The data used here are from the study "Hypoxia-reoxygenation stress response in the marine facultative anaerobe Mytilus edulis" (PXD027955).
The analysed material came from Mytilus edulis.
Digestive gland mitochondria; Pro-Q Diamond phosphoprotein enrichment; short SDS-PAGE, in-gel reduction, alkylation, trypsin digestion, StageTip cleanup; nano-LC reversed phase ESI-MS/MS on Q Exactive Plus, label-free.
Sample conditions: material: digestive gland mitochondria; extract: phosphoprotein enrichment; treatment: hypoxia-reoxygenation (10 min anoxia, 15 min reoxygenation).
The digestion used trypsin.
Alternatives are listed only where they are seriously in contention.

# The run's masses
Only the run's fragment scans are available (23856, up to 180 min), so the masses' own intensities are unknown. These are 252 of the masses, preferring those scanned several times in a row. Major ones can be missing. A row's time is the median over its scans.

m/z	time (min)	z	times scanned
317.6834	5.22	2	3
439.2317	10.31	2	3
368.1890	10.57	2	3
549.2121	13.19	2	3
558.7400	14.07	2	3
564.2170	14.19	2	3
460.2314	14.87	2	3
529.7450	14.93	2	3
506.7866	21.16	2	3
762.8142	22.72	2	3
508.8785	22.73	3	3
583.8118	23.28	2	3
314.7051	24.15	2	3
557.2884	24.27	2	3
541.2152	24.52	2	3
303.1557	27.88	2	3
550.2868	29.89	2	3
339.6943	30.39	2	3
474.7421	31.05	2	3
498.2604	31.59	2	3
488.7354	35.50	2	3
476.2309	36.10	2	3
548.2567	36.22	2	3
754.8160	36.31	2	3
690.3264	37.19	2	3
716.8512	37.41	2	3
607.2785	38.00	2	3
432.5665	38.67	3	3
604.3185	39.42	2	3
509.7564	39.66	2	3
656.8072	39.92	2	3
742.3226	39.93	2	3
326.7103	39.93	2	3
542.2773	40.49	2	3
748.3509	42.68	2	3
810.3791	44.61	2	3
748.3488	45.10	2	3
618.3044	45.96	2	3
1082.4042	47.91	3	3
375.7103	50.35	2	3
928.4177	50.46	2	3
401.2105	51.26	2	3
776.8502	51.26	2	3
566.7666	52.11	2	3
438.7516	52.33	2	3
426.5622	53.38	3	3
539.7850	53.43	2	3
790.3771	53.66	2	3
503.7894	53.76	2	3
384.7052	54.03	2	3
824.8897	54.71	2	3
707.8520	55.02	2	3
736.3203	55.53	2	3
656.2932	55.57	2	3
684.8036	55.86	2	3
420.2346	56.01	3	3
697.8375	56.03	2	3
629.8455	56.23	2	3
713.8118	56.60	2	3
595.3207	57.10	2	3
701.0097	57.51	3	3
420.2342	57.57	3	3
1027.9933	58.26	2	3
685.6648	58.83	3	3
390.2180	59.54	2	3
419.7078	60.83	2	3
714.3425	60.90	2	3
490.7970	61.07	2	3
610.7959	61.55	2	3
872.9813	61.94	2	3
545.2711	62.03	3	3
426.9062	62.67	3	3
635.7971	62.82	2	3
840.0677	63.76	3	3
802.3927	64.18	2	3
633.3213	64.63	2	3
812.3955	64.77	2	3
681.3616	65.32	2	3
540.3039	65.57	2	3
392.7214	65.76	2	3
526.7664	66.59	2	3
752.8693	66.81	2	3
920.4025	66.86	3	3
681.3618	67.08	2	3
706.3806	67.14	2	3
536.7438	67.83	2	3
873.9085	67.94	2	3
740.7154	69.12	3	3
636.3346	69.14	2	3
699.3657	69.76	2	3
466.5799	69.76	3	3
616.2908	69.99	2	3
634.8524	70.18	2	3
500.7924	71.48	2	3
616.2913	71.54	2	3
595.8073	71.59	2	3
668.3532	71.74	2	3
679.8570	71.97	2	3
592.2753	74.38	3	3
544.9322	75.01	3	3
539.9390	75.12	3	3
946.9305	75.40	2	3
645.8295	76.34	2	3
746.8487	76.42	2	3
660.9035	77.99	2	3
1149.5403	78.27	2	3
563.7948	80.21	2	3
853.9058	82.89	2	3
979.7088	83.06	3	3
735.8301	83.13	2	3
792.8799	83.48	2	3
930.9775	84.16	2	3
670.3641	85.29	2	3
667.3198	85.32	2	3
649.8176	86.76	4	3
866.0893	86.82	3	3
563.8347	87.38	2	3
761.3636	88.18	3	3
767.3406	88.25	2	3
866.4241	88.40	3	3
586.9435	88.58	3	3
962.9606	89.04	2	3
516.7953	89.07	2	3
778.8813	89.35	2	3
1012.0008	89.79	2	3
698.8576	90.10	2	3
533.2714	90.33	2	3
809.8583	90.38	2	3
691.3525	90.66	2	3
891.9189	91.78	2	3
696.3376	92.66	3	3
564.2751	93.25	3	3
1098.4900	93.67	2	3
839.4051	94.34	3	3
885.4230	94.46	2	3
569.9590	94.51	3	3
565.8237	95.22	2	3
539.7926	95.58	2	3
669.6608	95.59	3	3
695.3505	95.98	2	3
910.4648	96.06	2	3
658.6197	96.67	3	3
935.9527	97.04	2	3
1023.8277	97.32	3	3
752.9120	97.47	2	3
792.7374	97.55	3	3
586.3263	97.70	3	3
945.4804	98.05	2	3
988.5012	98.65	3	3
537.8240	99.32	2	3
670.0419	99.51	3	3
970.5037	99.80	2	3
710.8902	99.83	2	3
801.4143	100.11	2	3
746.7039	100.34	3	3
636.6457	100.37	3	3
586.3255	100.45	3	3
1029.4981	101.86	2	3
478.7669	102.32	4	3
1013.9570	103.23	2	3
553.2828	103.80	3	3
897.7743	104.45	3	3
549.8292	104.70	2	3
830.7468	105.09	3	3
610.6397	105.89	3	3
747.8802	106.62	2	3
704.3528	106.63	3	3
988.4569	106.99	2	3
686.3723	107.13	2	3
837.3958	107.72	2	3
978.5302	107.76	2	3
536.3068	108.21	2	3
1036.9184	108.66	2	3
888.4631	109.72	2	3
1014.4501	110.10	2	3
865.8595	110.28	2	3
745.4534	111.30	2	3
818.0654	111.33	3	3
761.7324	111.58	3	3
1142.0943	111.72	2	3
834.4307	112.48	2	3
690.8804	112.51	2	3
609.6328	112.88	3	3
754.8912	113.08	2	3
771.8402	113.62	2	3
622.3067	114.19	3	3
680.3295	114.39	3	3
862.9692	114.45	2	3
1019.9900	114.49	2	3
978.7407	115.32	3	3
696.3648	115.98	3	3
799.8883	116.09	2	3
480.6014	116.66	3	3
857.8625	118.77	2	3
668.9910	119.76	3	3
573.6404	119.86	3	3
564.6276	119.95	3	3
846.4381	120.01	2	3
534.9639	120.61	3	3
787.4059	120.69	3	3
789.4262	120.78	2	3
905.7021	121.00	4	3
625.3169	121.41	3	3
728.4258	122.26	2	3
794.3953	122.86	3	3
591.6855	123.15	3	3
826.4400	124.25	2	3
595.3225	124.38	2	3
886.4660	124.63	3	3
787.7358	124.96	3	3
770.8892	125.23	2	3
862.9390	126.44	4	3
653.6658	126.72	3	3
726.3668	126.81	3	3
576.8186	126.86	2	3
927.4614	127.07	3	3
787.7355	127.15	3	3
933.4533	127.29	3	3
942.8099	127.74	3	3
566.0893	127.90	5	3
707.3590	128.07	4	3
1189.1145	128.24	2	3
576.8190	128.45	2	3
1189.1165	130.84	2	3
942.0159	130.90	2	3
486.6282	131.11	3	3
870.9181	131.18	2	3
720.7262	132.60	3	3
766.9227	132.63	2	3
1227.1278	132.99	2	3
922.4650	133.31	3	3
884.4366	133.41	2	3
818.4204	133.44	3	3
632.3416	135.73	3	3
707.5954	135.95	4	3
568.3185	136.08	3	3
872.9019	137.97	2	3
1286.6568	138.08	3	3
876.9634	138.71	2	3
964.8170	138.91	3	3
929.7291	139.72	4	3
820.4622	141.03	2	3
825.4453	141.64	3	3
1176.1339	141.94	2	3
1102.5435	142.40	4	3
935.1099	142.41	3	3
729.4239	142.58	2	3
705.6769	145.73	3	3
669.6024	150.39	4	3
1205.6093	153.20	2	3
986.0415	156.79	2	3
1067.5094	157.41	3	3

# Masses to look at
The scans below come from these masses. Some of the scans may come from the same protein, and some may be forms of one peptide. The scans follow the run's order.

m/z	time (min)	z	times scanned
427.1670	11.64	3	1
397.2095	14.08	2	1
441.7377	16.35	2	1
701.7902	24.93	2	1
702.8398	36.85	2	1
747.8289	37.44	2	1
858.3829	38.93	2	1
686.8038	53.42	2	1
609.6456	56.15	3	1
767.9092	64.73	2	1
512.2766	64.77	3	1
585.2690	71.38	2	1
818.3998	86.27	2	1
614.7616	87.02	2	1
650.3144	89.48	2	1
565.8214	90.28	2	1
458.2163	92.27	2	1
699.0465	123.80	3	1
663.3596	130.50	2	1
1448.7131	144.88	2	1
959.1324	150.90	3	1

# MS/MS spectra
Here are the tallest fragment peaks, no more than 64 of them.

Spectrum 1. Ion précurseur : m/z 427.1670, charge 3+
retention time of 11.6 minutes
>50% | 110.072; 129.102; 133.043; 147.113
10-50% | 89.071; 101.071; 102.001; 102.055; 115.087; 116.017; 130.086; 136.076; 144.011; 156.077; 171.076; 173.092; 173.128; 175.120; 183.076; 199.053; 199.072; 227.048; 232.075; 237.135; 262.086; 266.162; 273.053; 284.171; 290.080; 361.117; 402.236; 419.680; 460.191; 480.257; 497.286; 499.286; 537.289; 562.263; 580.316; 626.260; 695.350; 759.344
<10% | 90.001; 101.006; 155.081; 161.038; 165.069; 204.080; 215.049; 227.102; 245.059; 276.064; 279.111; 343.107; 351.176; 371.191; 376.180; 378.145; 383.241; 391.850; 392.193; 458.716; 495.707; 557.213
Candidates, best first:
* C(+57.02)EAC(+57.02)DM(+15.99)NVHK - 99%
Protein: protein kinase C (MEDL_52738, A0A8S3U3G8)
Fragment ions:
147.113 → y1
284.171 → y2
383.241 → y3
497.286 → y4
759.344 → y6
460.191 → y7^2
495.707 → y8^2
290.080 → b2
361.117 → b3
129.102 → y1-H2O
130.086 → y1-NH3
266.162 → y2-H2O
480.257 → y4-NH3
580.316 → y5-CH4SO
695.350 → y6-CH4SO
343.107 → b3-H2O
133.043 → a1
262.086 → a2
351.176 → internal NVH
102.055 → E immonium
110.072 → H immonium

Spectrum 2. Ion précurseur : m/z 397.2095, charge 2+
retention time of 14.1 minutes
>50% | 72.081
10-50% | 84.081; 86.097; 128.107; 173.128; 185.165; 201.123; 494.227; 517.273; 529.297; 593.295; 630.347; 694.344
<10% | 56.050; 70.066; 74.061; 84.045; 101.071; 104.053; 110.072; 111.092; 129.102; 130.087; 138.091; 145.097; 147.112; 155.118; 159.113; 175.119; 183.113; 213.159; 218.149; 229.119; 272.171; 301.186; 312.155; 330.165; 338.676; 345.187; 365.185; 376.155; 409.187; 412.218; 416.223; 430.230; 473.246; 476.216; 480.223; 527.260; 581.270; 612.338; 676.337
Candidates, best first:
* VTVEM(+15.99)AK - 99%
Protein: Uncharacterized protein (MEDL_53270, A0A8S3UF80)
Fragment ions:
147.112 → y1
218.149 → y2
365.185 → y3
494.227 → y4
593.295 → y5
694.344 → y6
201.123 → b2
129.102 → y1-H2O
130.087 → y1-NH3
301.186 → y3-CH4SO
430.230 → y4-CH4SO
476.216 → y4-H2O
529.297 → y5-CH4SO
630.347 → y6-CH4SO
676.337 → y6-H2O
183.113 → b2-H2O
173.128 → a2
229.119 → internal VE
312.155 → internal TVE-H2O
330.165 → internal TVE
376.155 → internal VEM(+15.99)
72.081 → V immonium
74.061 → T immonium
84.045 → E-H2O immonium
84.081 → K-NH3 immonium
104.053 → M immonium

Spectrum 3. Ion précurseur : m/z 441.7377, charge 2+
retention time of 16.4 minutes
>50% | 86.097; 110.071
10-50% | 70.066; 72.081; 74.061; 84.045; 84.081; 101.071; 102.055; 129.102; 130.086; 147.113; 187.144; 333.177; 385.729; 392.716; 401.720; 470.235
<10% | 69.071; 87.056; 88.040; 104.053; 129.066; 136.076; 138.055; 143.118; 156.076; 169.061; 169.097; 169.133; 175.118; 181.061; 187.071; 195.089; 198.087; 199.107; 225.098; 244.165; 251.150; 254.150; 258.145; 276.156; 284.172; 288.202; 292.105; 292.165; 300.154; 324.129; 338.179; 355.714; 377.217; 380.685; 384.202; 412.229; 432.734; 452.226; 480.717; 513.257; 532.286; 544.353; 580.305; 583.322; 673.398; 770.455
Candidates, best first:
* EGIIHGEK - 99%
Protein: protein kinase C (MEDL_52738, A0A8S3U3G8)
Fragment ions:
147.113 → y1
276.156 → y2
333.177 → y3
470.235 → y4
583.322 → y5
292.165 → y5^2
377.217 → y7^2
187.071 → b2
300.154 → b3
129.102 → y1-H2O
130.086 → y1-NH3
258.145 → y2-H2O
452.226 → y4-H2O
169.061 → b2-H2O
532.286 → b5-H2O
102.055 → a1
432.734 → p-H2O^2
324.129 → internal HGE
84.045 → E-H2O immonium
84.081 → K-NH3 immonium
86.097 → L/I immonium
110.071 → H immonium

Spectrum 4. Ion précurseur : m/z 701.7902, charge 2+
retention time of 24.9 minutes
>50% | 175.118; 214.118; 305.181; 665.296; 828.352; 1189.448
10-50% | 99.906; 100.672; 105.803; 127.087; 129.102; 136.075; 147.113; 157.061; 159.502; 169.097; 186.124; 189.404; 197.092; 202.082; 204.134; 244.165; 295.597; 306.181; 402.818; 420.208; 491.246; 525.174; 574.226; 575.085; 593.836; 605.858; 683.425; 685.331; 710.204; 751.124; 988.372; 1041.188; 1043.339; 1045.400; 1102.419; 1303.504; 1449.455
Candidates, best first:
* VNSGGC(+57.02)YC(+71.04)ADTGK - 90%
Protein: Heavy metal-binding protein HIP (MEDL_16666, A0A8S3R300)
Fragment ions:
147.113 → y1
204.134 → y2
305.181 → y3
420.208 → y4
491.246 → y5
665.296 → y6
828.352 → y7
988.372 → y8
1045.400 → y9
1102.419 → y10
1189.448 → y11
1303.504 → y12
214.118 → b2
129.102 → y1-H2O
197.092 → b2-NH3
186.124 → a2
202.082 → internal NS
136.075 → Y immonium

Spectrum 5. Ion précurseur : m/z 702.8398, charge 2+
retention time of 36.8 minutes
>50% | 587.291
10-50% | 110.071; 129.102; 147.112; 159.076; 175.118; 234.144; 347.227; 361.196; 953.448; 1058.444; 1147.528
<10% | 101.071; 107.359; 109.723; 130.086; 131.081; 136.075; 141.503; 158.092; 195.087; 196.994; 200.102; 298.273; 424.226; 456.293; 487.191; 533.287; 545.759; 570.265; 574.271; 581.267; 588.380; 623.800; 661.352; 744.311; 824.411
Candidates, best first:
* SAVGHEYQADLSK - 99%
Protein: CTTN (MEDL_12100, A0A8S3QNT9)
Fragment ions:
147.112 → y1
234.144 → y2
347.227 → y3
533.287 → y5
661.352 → y6
824.411 → y7
953.448 → y8
545.759 → y9^2
1147.528 → y10
574.271 → y10^2
623.800 → y11^2
159.076 → b2
581.267 → b6
1058.444 → b10
129.102 → y1-H2O
130.086 → y1-NH3
131.081 → a2
195.087 → internal GH
200.102 → internal QA
487.191 → internal GHEY
101.071 → Q immonium
110.071 → H immonium
136.075 → Y immonium

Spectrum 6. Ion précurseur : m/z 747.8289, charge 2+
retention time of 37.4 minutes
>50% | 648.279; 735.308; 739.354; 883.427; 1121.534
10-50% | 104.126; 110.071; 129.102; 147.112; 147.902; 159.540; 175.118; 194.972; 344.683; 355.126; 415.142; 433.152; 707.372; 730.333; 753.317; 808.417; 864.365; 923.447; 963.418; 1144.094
Candidates, best first: no reliable match

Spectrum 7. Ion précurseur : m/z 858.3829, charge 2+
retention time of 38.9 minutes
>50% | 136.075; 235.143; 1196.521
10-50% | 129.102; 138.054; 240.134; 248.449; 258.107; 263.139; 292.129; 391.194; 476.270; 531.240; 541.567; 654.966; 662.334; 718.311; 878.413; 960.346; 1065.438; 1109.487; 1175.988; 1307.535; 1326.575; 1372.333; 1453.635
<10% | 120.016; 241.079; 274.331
Candidates, best first:
* VYQESGSSSEGEKSEL - 90%
Protein: HSPA5 (MEDL_58422, A0A8S3UYX1)
Fragment ions:
476.270 → y4
662.334 → y6
878.413 → y8
1109.487 → y11
1196.521 → y12
1453.635 → y14
263.139 → b2
391.194 → b3
1307.535 → y13-H2O
718.311 → y14-H2O^2
235.143 → a2
258.107 → internal QE
292.129 → internal YQ
136.075 → Y immonium

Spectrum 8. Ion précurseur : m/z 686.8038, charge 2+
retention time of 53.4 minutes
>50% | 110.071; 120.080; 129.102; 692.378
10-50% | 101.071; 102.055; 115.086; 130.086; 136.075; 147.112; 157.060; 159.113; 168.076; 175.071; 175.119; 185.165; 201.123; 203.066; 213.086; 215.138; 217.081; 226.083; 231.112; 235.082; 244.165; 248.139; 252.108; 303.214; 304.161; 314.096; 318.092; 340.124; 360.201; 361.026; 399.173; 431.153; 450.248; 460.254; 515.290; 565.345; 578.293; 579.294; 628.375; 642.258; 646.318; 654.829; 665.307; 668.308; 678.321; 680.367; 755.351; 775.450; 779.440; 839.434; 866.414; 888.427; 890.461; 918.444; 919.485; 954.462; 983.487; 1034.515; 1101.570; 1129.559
Candidates, best first:
* SDDTDFIEM(+15.99)RK - 99%
Protein: Uncharacterized protein (MEDL_53270, A0A8S3UF80)
Fragment ions:
147.112 → y1
303.214 → y2
450.248 → y3
579.294 → y4
692.378 → y5
839.434 → y6
954.462 → y7
203.066 → b2
318.092 → b3
129.102 → y1-H2O
130.086 → y1-NH3
515.290 → y4-CH4SO
628.375 → y5-CH4SO
175.071 → a2
102.055 → E immonium
120.080 → F immonium

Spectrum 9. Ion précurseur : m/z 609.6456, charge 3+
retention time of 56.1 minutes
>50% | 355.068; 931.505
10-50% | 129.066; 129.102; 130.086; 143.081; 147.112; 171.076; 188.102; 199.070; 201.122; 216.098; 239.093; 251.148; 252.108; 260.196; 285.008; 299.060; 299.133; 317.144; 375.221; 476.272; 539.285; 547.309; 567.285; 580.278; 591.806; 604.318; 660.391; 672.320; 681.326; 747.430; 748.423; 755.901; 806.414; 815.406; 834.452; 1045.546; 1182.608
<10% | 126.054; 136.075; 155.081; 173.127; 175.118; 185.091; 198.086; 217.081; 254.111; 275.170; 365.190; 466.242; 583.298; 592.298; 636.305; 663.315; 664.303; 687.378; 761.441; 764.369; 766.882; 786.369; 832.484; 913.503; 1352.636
Candidates, best first:
* NTTSQIHNPSSLATDLK - 99%
Protein: Uncharacterized protein (MEDL_53270, A0A8S3UF80)
Fragment ions:
147.112 → y1
260.196 → y2
375.221 → y3
476.272 → y4
547.309 → y5
660.391 → y6
747.430 → y7
834.452 → y8
931.505 → y9
1045.546 → y10
1182.608 → y11
591.806 → y11^2
755.901 → y14^2
806.414 → y15^2
216.098 → b2
317.144 → b3
129.102 → y1-H2O
130.086 → y1-NH3
913.503 → y9-H2O
583.298 → y11-NH3^2
198.086 → b2-H2O
199.070 → b2-NH3
299.133 → b3-H2O
764.369 → b7-H2O
188.102 → a2
173.127 → internal SL-CO
185.091 → internal PS
201.122 → internal SL
217.081 → internal TD
251.148 → internal IH
252.108 → internal HN
365.190 → internal IHN
466.242 → internal SQIH

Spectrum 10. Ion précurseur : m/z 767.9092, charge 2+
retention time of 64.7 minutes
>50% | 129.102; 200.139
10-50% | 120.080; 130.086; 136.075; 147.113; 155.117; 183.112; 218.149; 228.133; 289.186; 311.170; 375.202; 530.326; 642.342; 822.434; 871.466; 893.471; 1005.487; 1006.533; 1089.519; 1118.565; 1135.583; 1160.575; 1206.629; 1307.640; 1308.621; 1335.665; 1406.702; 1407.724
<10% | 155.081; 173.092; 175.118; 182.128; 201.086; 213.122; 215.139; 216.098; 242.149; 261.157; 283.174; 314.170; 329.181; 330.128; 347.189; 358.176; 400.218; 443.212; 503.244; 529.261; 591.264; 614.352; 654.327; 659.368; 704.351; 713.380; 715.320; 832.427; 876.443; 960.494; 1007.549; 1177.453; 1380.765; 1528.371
Candidates, best first:
* KAEAELAYELQAAK - 99%
Protein: FLOT (MEDL_48705, A0A8S3TR37)
Fragment ions:
147.113 → y1
218.149 → y2
289.186 → y3
530.326 → y5
659.368 → y6
822.434 → y7
893.471 → y8
1135.583 → y10
1206.629 → y11
1335.665 → y12
1406.702 → y13
200.139 → b2
329.181 → b3
400.218 → b4
529.261 → b5
642.342 → b6
713.380 → b7
876.443 → b8
1005.487 → b9
503.244 → b9^2
1118.565 → b10
129.102 → y1-H2O
130.086 → y1-NH3
182.128 → b2-H2O
183.112 → b2-NH3
311.170 → b3-H2O
614.352 → a6
173.092 → internal AE-CO
201.086 → internal AE
242.149 → internal LQ
314.170 → internal AEL
330.128 → internal EAE
443.212 → internal EAEL
136.075 → Y immonium

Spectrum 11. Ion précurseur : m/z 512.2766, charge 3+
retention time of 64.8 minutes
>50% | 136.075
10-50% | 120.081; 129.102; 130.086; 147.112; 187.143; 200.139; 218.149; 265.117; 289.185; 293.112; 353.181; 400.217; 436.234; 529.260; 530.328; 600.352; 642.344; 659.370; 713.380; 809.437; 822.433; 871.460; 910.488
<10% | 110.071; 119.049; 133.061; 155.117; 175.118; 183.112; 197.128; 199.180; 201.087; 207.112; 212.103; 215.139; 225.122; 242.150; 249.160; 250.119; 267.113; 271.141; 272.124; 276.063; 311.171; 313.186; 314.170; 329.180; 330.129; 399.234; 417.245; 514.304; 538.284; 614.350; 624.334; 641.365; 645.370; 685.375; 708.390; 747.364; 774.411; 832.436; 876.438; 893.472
The same neutral mass as scan 10, at another charge and at about the same time. Recurring here: scan 10's b8, y1, y2, y3, y5, y6, y7 and y8.
Candidates, best first:
* KAEAELAYELQAAK - 99%
Protein: FLOT (MEDL_48705, A0A8S3TR37)
Fragment ions:
147.112 → y1
218.149 → y2
289.185 → y3
417.245 → y4
530.328 → y5
659.370 → y6
822.433 → y7
893.472 → y8
200.139 → b2
329.180 → b3
400.217 → b4
529.260 → b5
642.344 → b6
713.380 → b7
876.438 → b8
129.102 → y1-H2O
130.086 → y1-NH3
399.234 → y4-H2O
641.365 → y6-H2O
183.112 → b2-NH3
311.171 → b3-H2O
624.334 → b6-H2O
614.350 → a6
201.087 → internal AE
242.150 → internal LQ
265.117 → internal YE-CO
271.141 → internal QAA
272.124 → internal AEA
293.112 → internal YE
313.186 → internal LQA
314.170 → internal AEL
330.129 → internal EAE
136.075 → Y immonium

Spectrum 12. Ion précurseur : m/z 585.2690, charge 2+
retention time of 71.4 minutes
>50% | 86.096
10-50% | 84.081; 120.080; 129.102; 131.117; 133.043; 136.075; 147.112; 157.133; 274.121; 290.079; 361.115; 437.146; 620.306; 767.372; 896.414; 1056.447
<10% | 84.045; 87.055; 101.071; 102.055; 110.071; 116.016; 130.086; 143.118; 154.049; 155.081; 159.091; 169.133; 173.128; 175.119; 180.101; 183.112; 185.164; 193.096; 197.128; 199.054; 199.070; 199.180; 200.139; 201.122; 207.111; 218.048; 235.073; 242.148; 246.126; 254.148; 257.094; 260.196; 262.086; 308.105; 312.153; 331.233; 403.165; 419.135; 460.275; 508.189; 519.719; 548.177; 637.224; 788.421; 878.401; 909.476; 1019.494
Candidates, best first:
* LC(+57.02)EFC(+57.02)EALK - 99%
Protein: TMOD (MEDL_14474, A0A8S3QS36)
Fragment ions:
147.112 → y1
260.196 → y2
331.233 → y3
460.275 → y4
620.306 → y5
767.372 → y6
896.414 → y7
1056.447 → y8
274.121 → b2
403.165 → b3
129.102 → y1-H2O
130.086 → y1-NH3
878.401 → y7-H2O
519.719 → y8-H2O^2
246.126 → a2
262.086 → internal C(+57.02)E-CO
290.079 → internal C(+57.02)E
308.105 → internal FC(+57.02)
361.115 → internal C(+57.02)EA
419.135 → internal C(+57.02)EF-H2O
437.146 → internal C(+57.02)EF
84.045 → E-H2O immonium
84.081 → K-NH3 immonium
86.096 → L/I immonium
102.055 → E immonium
120.080 → F immonium
133.043 → C(cam) immonium

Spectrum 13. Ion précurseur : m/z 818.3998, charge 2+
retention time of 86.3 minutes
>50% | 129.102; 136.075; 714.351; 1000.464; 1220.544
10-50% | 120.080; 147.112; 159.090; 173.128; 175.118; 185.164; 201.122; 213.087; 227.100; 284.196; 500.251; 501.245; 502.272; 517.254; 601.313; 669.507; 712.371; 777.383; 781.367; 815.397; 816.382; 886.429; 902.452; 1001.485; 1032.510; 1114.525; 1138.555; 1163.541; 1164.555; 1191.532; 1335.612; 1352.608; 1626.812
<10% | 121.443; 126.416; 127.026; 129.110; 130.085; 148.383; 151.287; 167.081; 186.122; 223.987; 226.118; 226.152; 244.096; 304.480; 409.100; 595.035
Candidates, best first:
* IGIMGYNATPDNVNR isolated at M+1 - 99%
Protein: alanine--glyoxylate transaminase (MEDL_37906, A0A8S3T2C7)
Fragment ions:
175.118 → y1
502.272 → y4
714.351 → y6
815.397 → y7
886.429 → y8
1163.541 → y10
284.196 → b3
213.087 → internal PD
136.075 → Y immonium

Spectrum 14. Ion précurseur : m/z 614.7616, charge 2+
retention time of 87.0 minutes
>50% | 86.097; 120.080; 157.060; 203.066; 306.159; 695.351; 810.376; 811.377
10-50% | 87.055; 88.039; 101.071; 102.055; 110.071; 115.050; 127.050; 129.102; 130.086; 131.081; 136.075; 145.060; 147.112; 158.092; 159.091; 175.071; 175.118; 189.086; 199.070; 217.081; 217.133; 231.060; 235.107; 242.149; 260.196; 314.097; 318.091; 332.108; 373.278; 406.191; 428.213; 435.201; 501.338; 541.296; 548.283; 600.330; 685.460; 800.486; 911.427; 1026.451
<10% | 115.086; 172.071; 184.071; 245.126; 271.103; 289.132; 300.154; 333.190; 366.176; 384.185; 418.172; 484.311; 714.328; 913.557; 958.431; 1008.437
Compared with scan 8, the neutral mass is about 144.08 Da lighter. Recurring here: scan 8's b2 and b3. Shifted by that mass: scan 8's y3 to 306.159 (y2 here), y4 to 435.201 (y3 here), y5 to 548.283 (y4 here), y6 to 695.351 (y5 here), y7 to 810.376 (y6 here).
Candidates, best first:
* SDDTDFIEMR - 99%
Protein: Uncharacterized protein (MEDL_53270, A0A8S3UF80)
Fragment ions:
175.118 → y1
306.159 → y2
435.201 → y3
548.283 → y4
695.351 → y5
810.376 → y6
911.427 → y7
1026.451 → y8
203.066 → b2
318.091 → b3
158.092 → y1-NH3
289.132 → y2-NH3
418.172 → y3-NH3
1008.437 → y8-H2O
175.071 → a2
189.086 → internal DT-CO
199.070 → internal DT-H2O
217.081 → internal DT
231.060 → internal DD
314.097 → internal DDT-H2O
332.108 → internal DDT
86.097 → L/I immonium
88.039 → D immonium
102.055 → E immonium
120.080 → F immonium

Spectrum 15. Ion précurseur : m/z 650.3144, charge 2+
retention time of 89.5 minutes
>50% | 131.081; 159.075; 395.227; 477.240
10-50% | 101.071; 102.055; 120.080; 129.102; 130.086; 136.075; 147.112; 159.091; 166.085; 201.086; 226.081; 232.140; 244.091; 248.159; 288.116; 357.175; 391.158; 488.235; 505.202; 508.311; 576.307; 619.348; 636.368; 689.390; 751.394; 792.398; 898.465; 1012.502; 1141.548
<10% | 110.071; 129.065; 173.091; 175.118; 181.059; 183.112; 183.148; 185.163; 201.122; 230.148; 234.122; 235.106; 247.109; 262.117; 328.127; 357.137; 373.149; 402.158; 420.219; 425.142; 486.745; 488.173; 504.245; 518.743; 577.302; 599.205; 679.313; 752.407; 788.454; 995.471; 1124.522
Candidates, best first:
* SAENFDQIFTK - 99%
Protein: protein kinase C (MEDL_52738, A0A8S3U3G8)
Fragment ions:
147.112 → y1
248.159 → y2
395.227 → y3
508.311 → y4
636.368 → y5
751.394 → y6
898.465 → y7
1012.502 → y8
1141.548 → y9
159.075 → b2
288.116 → b3
402.158 → b4
129.102 → y1-H2O
130.086 → y1-NH3
230.148 → y2-H2O
619.348 → y5-NH3
995.471 → y8-NH3
1124.522 → y9-NH3
131.081 → a2
173.091 → internal AE-CO
201.086 → internal AE
226.081 → internal EN-H2O
234.122 → internal NF-CO
244.091 → internal EN
262.117 → internal NF
357.175 → internal DQI
373.149 → internal ENF-H2O
391.158 → internal ENF
504.245 → internal FDQI
505.202 → internal NFDQ
101.071 → Q immonium
102.055 → E immonium
120.080 → F immonium

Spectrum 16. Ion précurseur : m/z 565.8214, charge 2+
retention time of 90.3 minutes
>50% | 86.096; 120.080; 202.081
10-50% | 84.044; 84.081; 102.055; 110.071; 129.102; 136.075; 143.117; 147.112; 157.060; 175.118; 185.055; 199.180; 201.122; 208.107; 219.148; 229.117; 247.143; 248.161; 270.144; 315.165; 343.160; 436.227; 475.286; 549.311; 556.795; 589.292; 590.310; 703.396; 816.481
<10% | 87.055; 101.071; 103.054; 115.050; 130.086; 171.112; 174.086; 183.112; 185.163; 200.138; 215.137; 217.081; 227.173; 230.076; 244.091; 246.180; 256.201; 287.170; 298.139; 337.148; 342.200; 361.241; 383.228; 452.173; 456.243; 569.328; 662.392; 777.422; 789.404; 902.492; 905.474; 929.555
Candidates, best first:
* SNILIDNLTK - 90%
Protein: CAPRIN2 (MEDL_62289, A0A8S3UYI3)
Fragment ions:
147.112 → y1
248.161 → y2
361.241 → y3
475.286 → y4
590.310 → y5
703.396 → y6
816.481 → y7
929.555 → y8
202.081 → b2
315.165 → b3
129.102 → y1-H2O
130.086 → y1-NH3
185.055 → b2-NH3
298.139 → b3-NH3
174.086 → a2
287.170 → a3
342.200 → internal LID
343.160 → internal IDN
456.243 → internal LIDN
84.081 → K-NH3 immonium
86.096 → L/I immonium
87.055 → N immonium

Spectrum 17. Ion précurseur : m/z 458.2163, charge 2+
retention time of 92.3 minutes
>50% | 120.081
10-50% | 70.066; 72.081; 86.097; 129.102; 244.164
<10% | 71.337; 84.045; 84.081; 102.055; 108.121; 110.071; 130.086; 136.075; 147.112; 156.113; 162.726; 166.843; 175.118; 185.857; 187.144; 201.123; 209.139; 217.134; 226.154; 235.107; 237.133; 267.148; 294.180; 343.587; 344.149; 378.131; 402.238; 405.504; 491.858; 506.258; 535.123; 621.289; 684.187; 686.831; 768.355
Candidates, best first:
* FFDDFPK - 98%
Protein: NBAS (MEDL_14139, A0A8S3QUA8)
Fragment ions:
147.112 → y1
244.164 → y2
506.258 → y4
621.289 → y5
768.355 → y6
129.102 → y1-H2O
130.086 → y1-NH3
226.154 → y2-H2O
267.148 → a2
70.066 → P immonium
84.081 → K-NH3 immonium
120.081 → F immonium

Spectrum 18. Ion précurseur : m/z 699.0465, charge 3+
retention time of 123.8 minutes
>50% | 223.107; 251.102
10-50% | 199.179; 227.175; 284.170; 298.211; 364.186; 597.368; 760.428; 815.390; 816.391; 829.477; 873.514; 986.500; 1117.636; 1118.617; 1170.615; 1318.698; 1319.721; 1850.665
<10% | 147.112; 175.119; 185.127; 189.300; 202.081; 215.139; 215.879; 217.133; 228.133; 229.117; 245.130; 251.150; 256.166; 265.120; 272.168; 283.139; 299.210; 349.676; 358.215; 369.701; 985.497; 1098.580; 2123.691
Candidates, best first:
* SYLINSVSNPFIYSIIHK - 99%
Protein: G-protein coupled receptors family 1 profile domain-containing protein (MEDL_12996, A0A8S3QZ07)
Fragment ions:
147.112 → y1
284.170 → y2
597.368 → y5
760.428 → y6
873.514 → y7
1117.636 → y9
1318.698 → y11
251.102 → b2
364.186 → b3
223.107 → a2
202.081 → internal NS
228.133 → internal IN
251.150 → internal IH
Likely interfering peptide: LLAIAVGTDFTFK (2+), giving b2 227.175, b3 298.211, y7 815.390, y9 985.497, y10 1098.580

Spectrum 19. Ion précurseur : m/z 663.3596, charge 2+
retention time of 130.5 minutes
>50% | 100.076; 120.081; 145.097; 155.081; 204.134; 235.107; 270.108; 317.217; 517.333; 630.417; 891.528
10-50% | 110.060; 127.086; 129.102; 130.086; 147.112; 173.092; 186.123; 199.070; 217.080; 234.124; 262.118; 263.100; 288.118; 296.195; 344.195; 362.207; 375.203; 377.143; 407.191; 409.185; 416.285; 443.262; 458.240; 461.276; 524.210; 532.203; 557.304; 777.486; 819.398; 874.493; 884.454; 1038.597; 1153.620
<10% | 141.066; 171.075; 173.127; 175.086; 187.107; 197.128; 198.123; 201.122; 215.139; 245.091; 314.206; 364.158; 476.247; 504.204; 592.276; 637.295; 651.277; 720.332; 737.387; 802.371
Candidates, best first:
* ATDFNFLTVLGK - 99%
Protein: protein kinase C (MEDL_52738, A0A8S3U3G8)
Fragment ions:
147.112 → y1
204.134 → y2
317.217 → y3
416.285 → y4
517.333 → y5
630.417 → y6
777.486 → y7
891.528 → y8
1038.597 → y9
1153.620 → y10
173.092 → b2
288.118 → b3
129.102 → y1-H2O
130.086 → y1-NH3
186.123 → y2-H2O
187.107 → y2-NH3
874.493 → y8-NH3
155.081 → b2-H2O
270.108 → b3-H2O
532.203 → b5-NH3
145.097 → a2
173.127 → internal TV-CO
197.128 → internal LT-H2O
199.070 → internal TD-H2O
201.122 → internal TV
215.139 → internal LT
217.080 → internal TD
234.124 → internal FN-CO
235.107 → internal DF-CO
262.118 → internal FN
263.100 → internal DF
296.195 → internal LTV-H2O
314.206 → internal LTV
344.195 → internal FLT-H2O
362.207 → internal FLT
375.203 → internal NFL
377.143 → internal DFN
409.185 → internal FNF
461.276 → internal FLTV
476.247 → internal NFLT
524.210 → internal DFNF
120.081 → F immonium

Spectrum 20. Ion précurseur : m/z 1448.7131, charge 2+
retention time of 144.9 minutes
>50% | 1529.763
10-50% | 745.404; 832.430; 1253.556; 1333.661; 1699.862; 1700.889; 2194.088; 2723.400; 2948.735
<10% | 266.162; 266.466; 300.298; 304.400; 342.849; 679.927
Candidates, best first:
* LLSQEEGEFYGIPVSDDLASDIQEIK isolated at M+1 - 60%
* something else - 40%
Protein: protein kinase C (MEDL_52738, A0A8S3U3G8), if the peptide is right
Fragment ions:
745.404 → y6
832.430 → y7
1333.661 → y12
1529.763 → y14
1699.862 → y16
1253.556 → b11

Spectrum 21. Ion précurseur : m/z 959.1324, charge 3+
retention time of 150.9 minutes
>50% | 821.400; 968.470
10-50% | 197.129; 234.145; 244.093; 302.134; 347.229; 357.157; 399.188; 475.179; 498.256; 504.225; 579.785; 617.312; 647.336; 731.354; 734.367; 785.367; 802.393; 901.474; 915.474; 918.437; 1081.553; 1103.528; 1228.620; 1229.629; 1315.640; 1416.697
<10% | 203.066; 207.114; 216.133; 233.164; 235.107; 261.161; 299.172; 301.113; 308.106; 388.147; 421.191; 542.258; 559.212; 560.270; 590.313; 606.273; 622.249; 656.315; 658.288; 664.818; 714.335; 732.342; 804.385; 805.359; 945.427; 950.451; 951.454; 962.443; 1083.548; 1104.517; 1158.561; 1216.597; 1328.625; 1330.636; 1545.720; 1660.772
Candidates, best first:
* SDVPVC(+57.02)FLNALNETSFLFSSGNEISK - 99%
Protein: Uncharacterized protein (MEDL_53270, A0A8S3UF80)
Fragment ions:
234.145 → y2
347.229 → y3
590.313 → y5
647.336 → y6
734.367 → y7
821.400 → y8
968.470 → y9
1081.553 → y10
1228.620 → y11
1315.640 → y12
1416.697 → y13
203.066 → b2
302.134 → b3
399.188 → b4
498.256 → b5
658.288 → b6
805.359 → b7
918.437 → b8
1103.528 → b10
1216.597 → b11
1330.636 → b12
216.133 → y2-H2O
950.451 → y9-H2O
197.129 → internal VP
207.114 → internal SF-CO
233.164 → internal FL-CO
235.107 → internal SF
244.093 → internal NE
261.161 → internal FL
299.172 → internal LNA
301.113 → internal GNE
308.106 → internal C(+57.02)F
357.157 → internal PVC(+57.02)
388.147 → internal SGNE
421.191 → internal C(+57.02)FL
504.225 → internal PVC(+57.02)F
617.312 → internal PVC(+57.02)FL
731.354 → internal PVC(+57.02)FLN
1229.629 → y11 isotope

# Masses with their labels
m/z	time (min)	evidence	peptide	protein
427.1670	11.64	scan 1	C(+57.02)EAC(+57.02)DM(+15.99)NVHK	protein kinase C (A0A8S3U3G8)
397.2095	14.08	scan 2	VTVEM(+15.99)AK	Uncharacterized protein (A0A8S3UF80)
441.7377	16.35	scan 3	EGIIHGEK	protein kinase C (A0A8S3U3G8)
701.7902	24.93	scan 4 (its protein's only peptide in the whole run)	VNSGGC(+57.02)YC(+71.04)ADTGK	Heavy metal-binding protein HIP (A0A8S3R300) (rests on one peptide)
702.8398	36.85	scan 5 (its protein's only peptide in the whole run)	SAVGHEYQADLSK	CTTN (A0A8S3QNT9) (rests on one peptide)
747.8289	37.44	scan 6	unassigned	-
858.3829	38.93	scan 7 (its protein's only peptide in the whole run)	VYQESGSSSEGEKSEL	HSPA5 (A0A8S3UYX1) (rests on one peptide)
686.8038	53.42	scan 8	SDDTDFIEM(+15.99)RK	Uncharacterized protein (A0A8S3UF80)
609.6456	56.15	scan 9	NTTSQIHNPSSLATDLK	Uncharacterized protein (A0A8S3UF80)
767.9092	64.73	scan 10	KAEAELAYELQAAK	FLOT (A0A8S3TR37)
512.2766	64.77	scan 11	KAEAELAYELQAAK	FLOT (A0A8S3TR37)
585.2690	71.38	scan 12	LC(+57.02)EFC(+57.02)EALK	TMOD (A0A8S3QS36)
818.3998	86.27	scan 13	IGIMGYNATPDNVNR isolated at M+1	alanine--glyoxylate transaminase (A0A8S3T2C7)
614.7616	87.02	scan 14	SDDTDFIEMR	Uncharacterized protein (A0A8S3UF80)
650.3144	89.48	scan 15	SAENFDQIFTK	protein kinase C (A0A8S3U3G8)
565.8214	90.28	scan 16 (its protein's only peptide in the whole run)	SNILIDNLTK	CAPRIN2 (A0A8S3UYI3) (rests on one peptide)
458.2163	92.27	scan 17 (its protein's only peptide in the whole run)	FFDDFPK	NBAS (A0A8S3QUA8) (rests on one peptide)
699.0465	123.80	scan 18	SYLINSVSNPFIYSIIHK	G-protein coupled receptors family 1 profile domain-containing protein (A0A8S3QZ07)
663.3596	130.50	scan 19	ATDFNFLTVLGK	protein kinase C (A0A8S3U3G8)
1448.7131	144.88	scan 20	LLSQEEGEFYGIPVSDDLASDIQEIK isolated at M+1 (uncertain)	protein kinase C (A0A8S3U3G8), if the peptide is right
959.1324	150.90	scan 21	SDVPVC(+57.02)FLNALNETSFLFSSGNEISK	Uncharacterized protein (A0A8S3UF80)

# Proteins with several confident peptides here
- Scans 1, 3, 15 and 19: 4 peptides of protein kinase C (MEDL_52738, A0A8S3U3G8). These scans cover residues 47-56, 247-258, 433-440 and 570-580 of its 607 residues. Scan 20 may belong here too.
- Scans 2, 8, 9, 14 and 21: 5 peptides of Uncharacterized protein (MEDL_53270, A0A8S3UF80). These scans cover residues 127-137, 195-220, 348-364 and 381-387 of its 458 residues.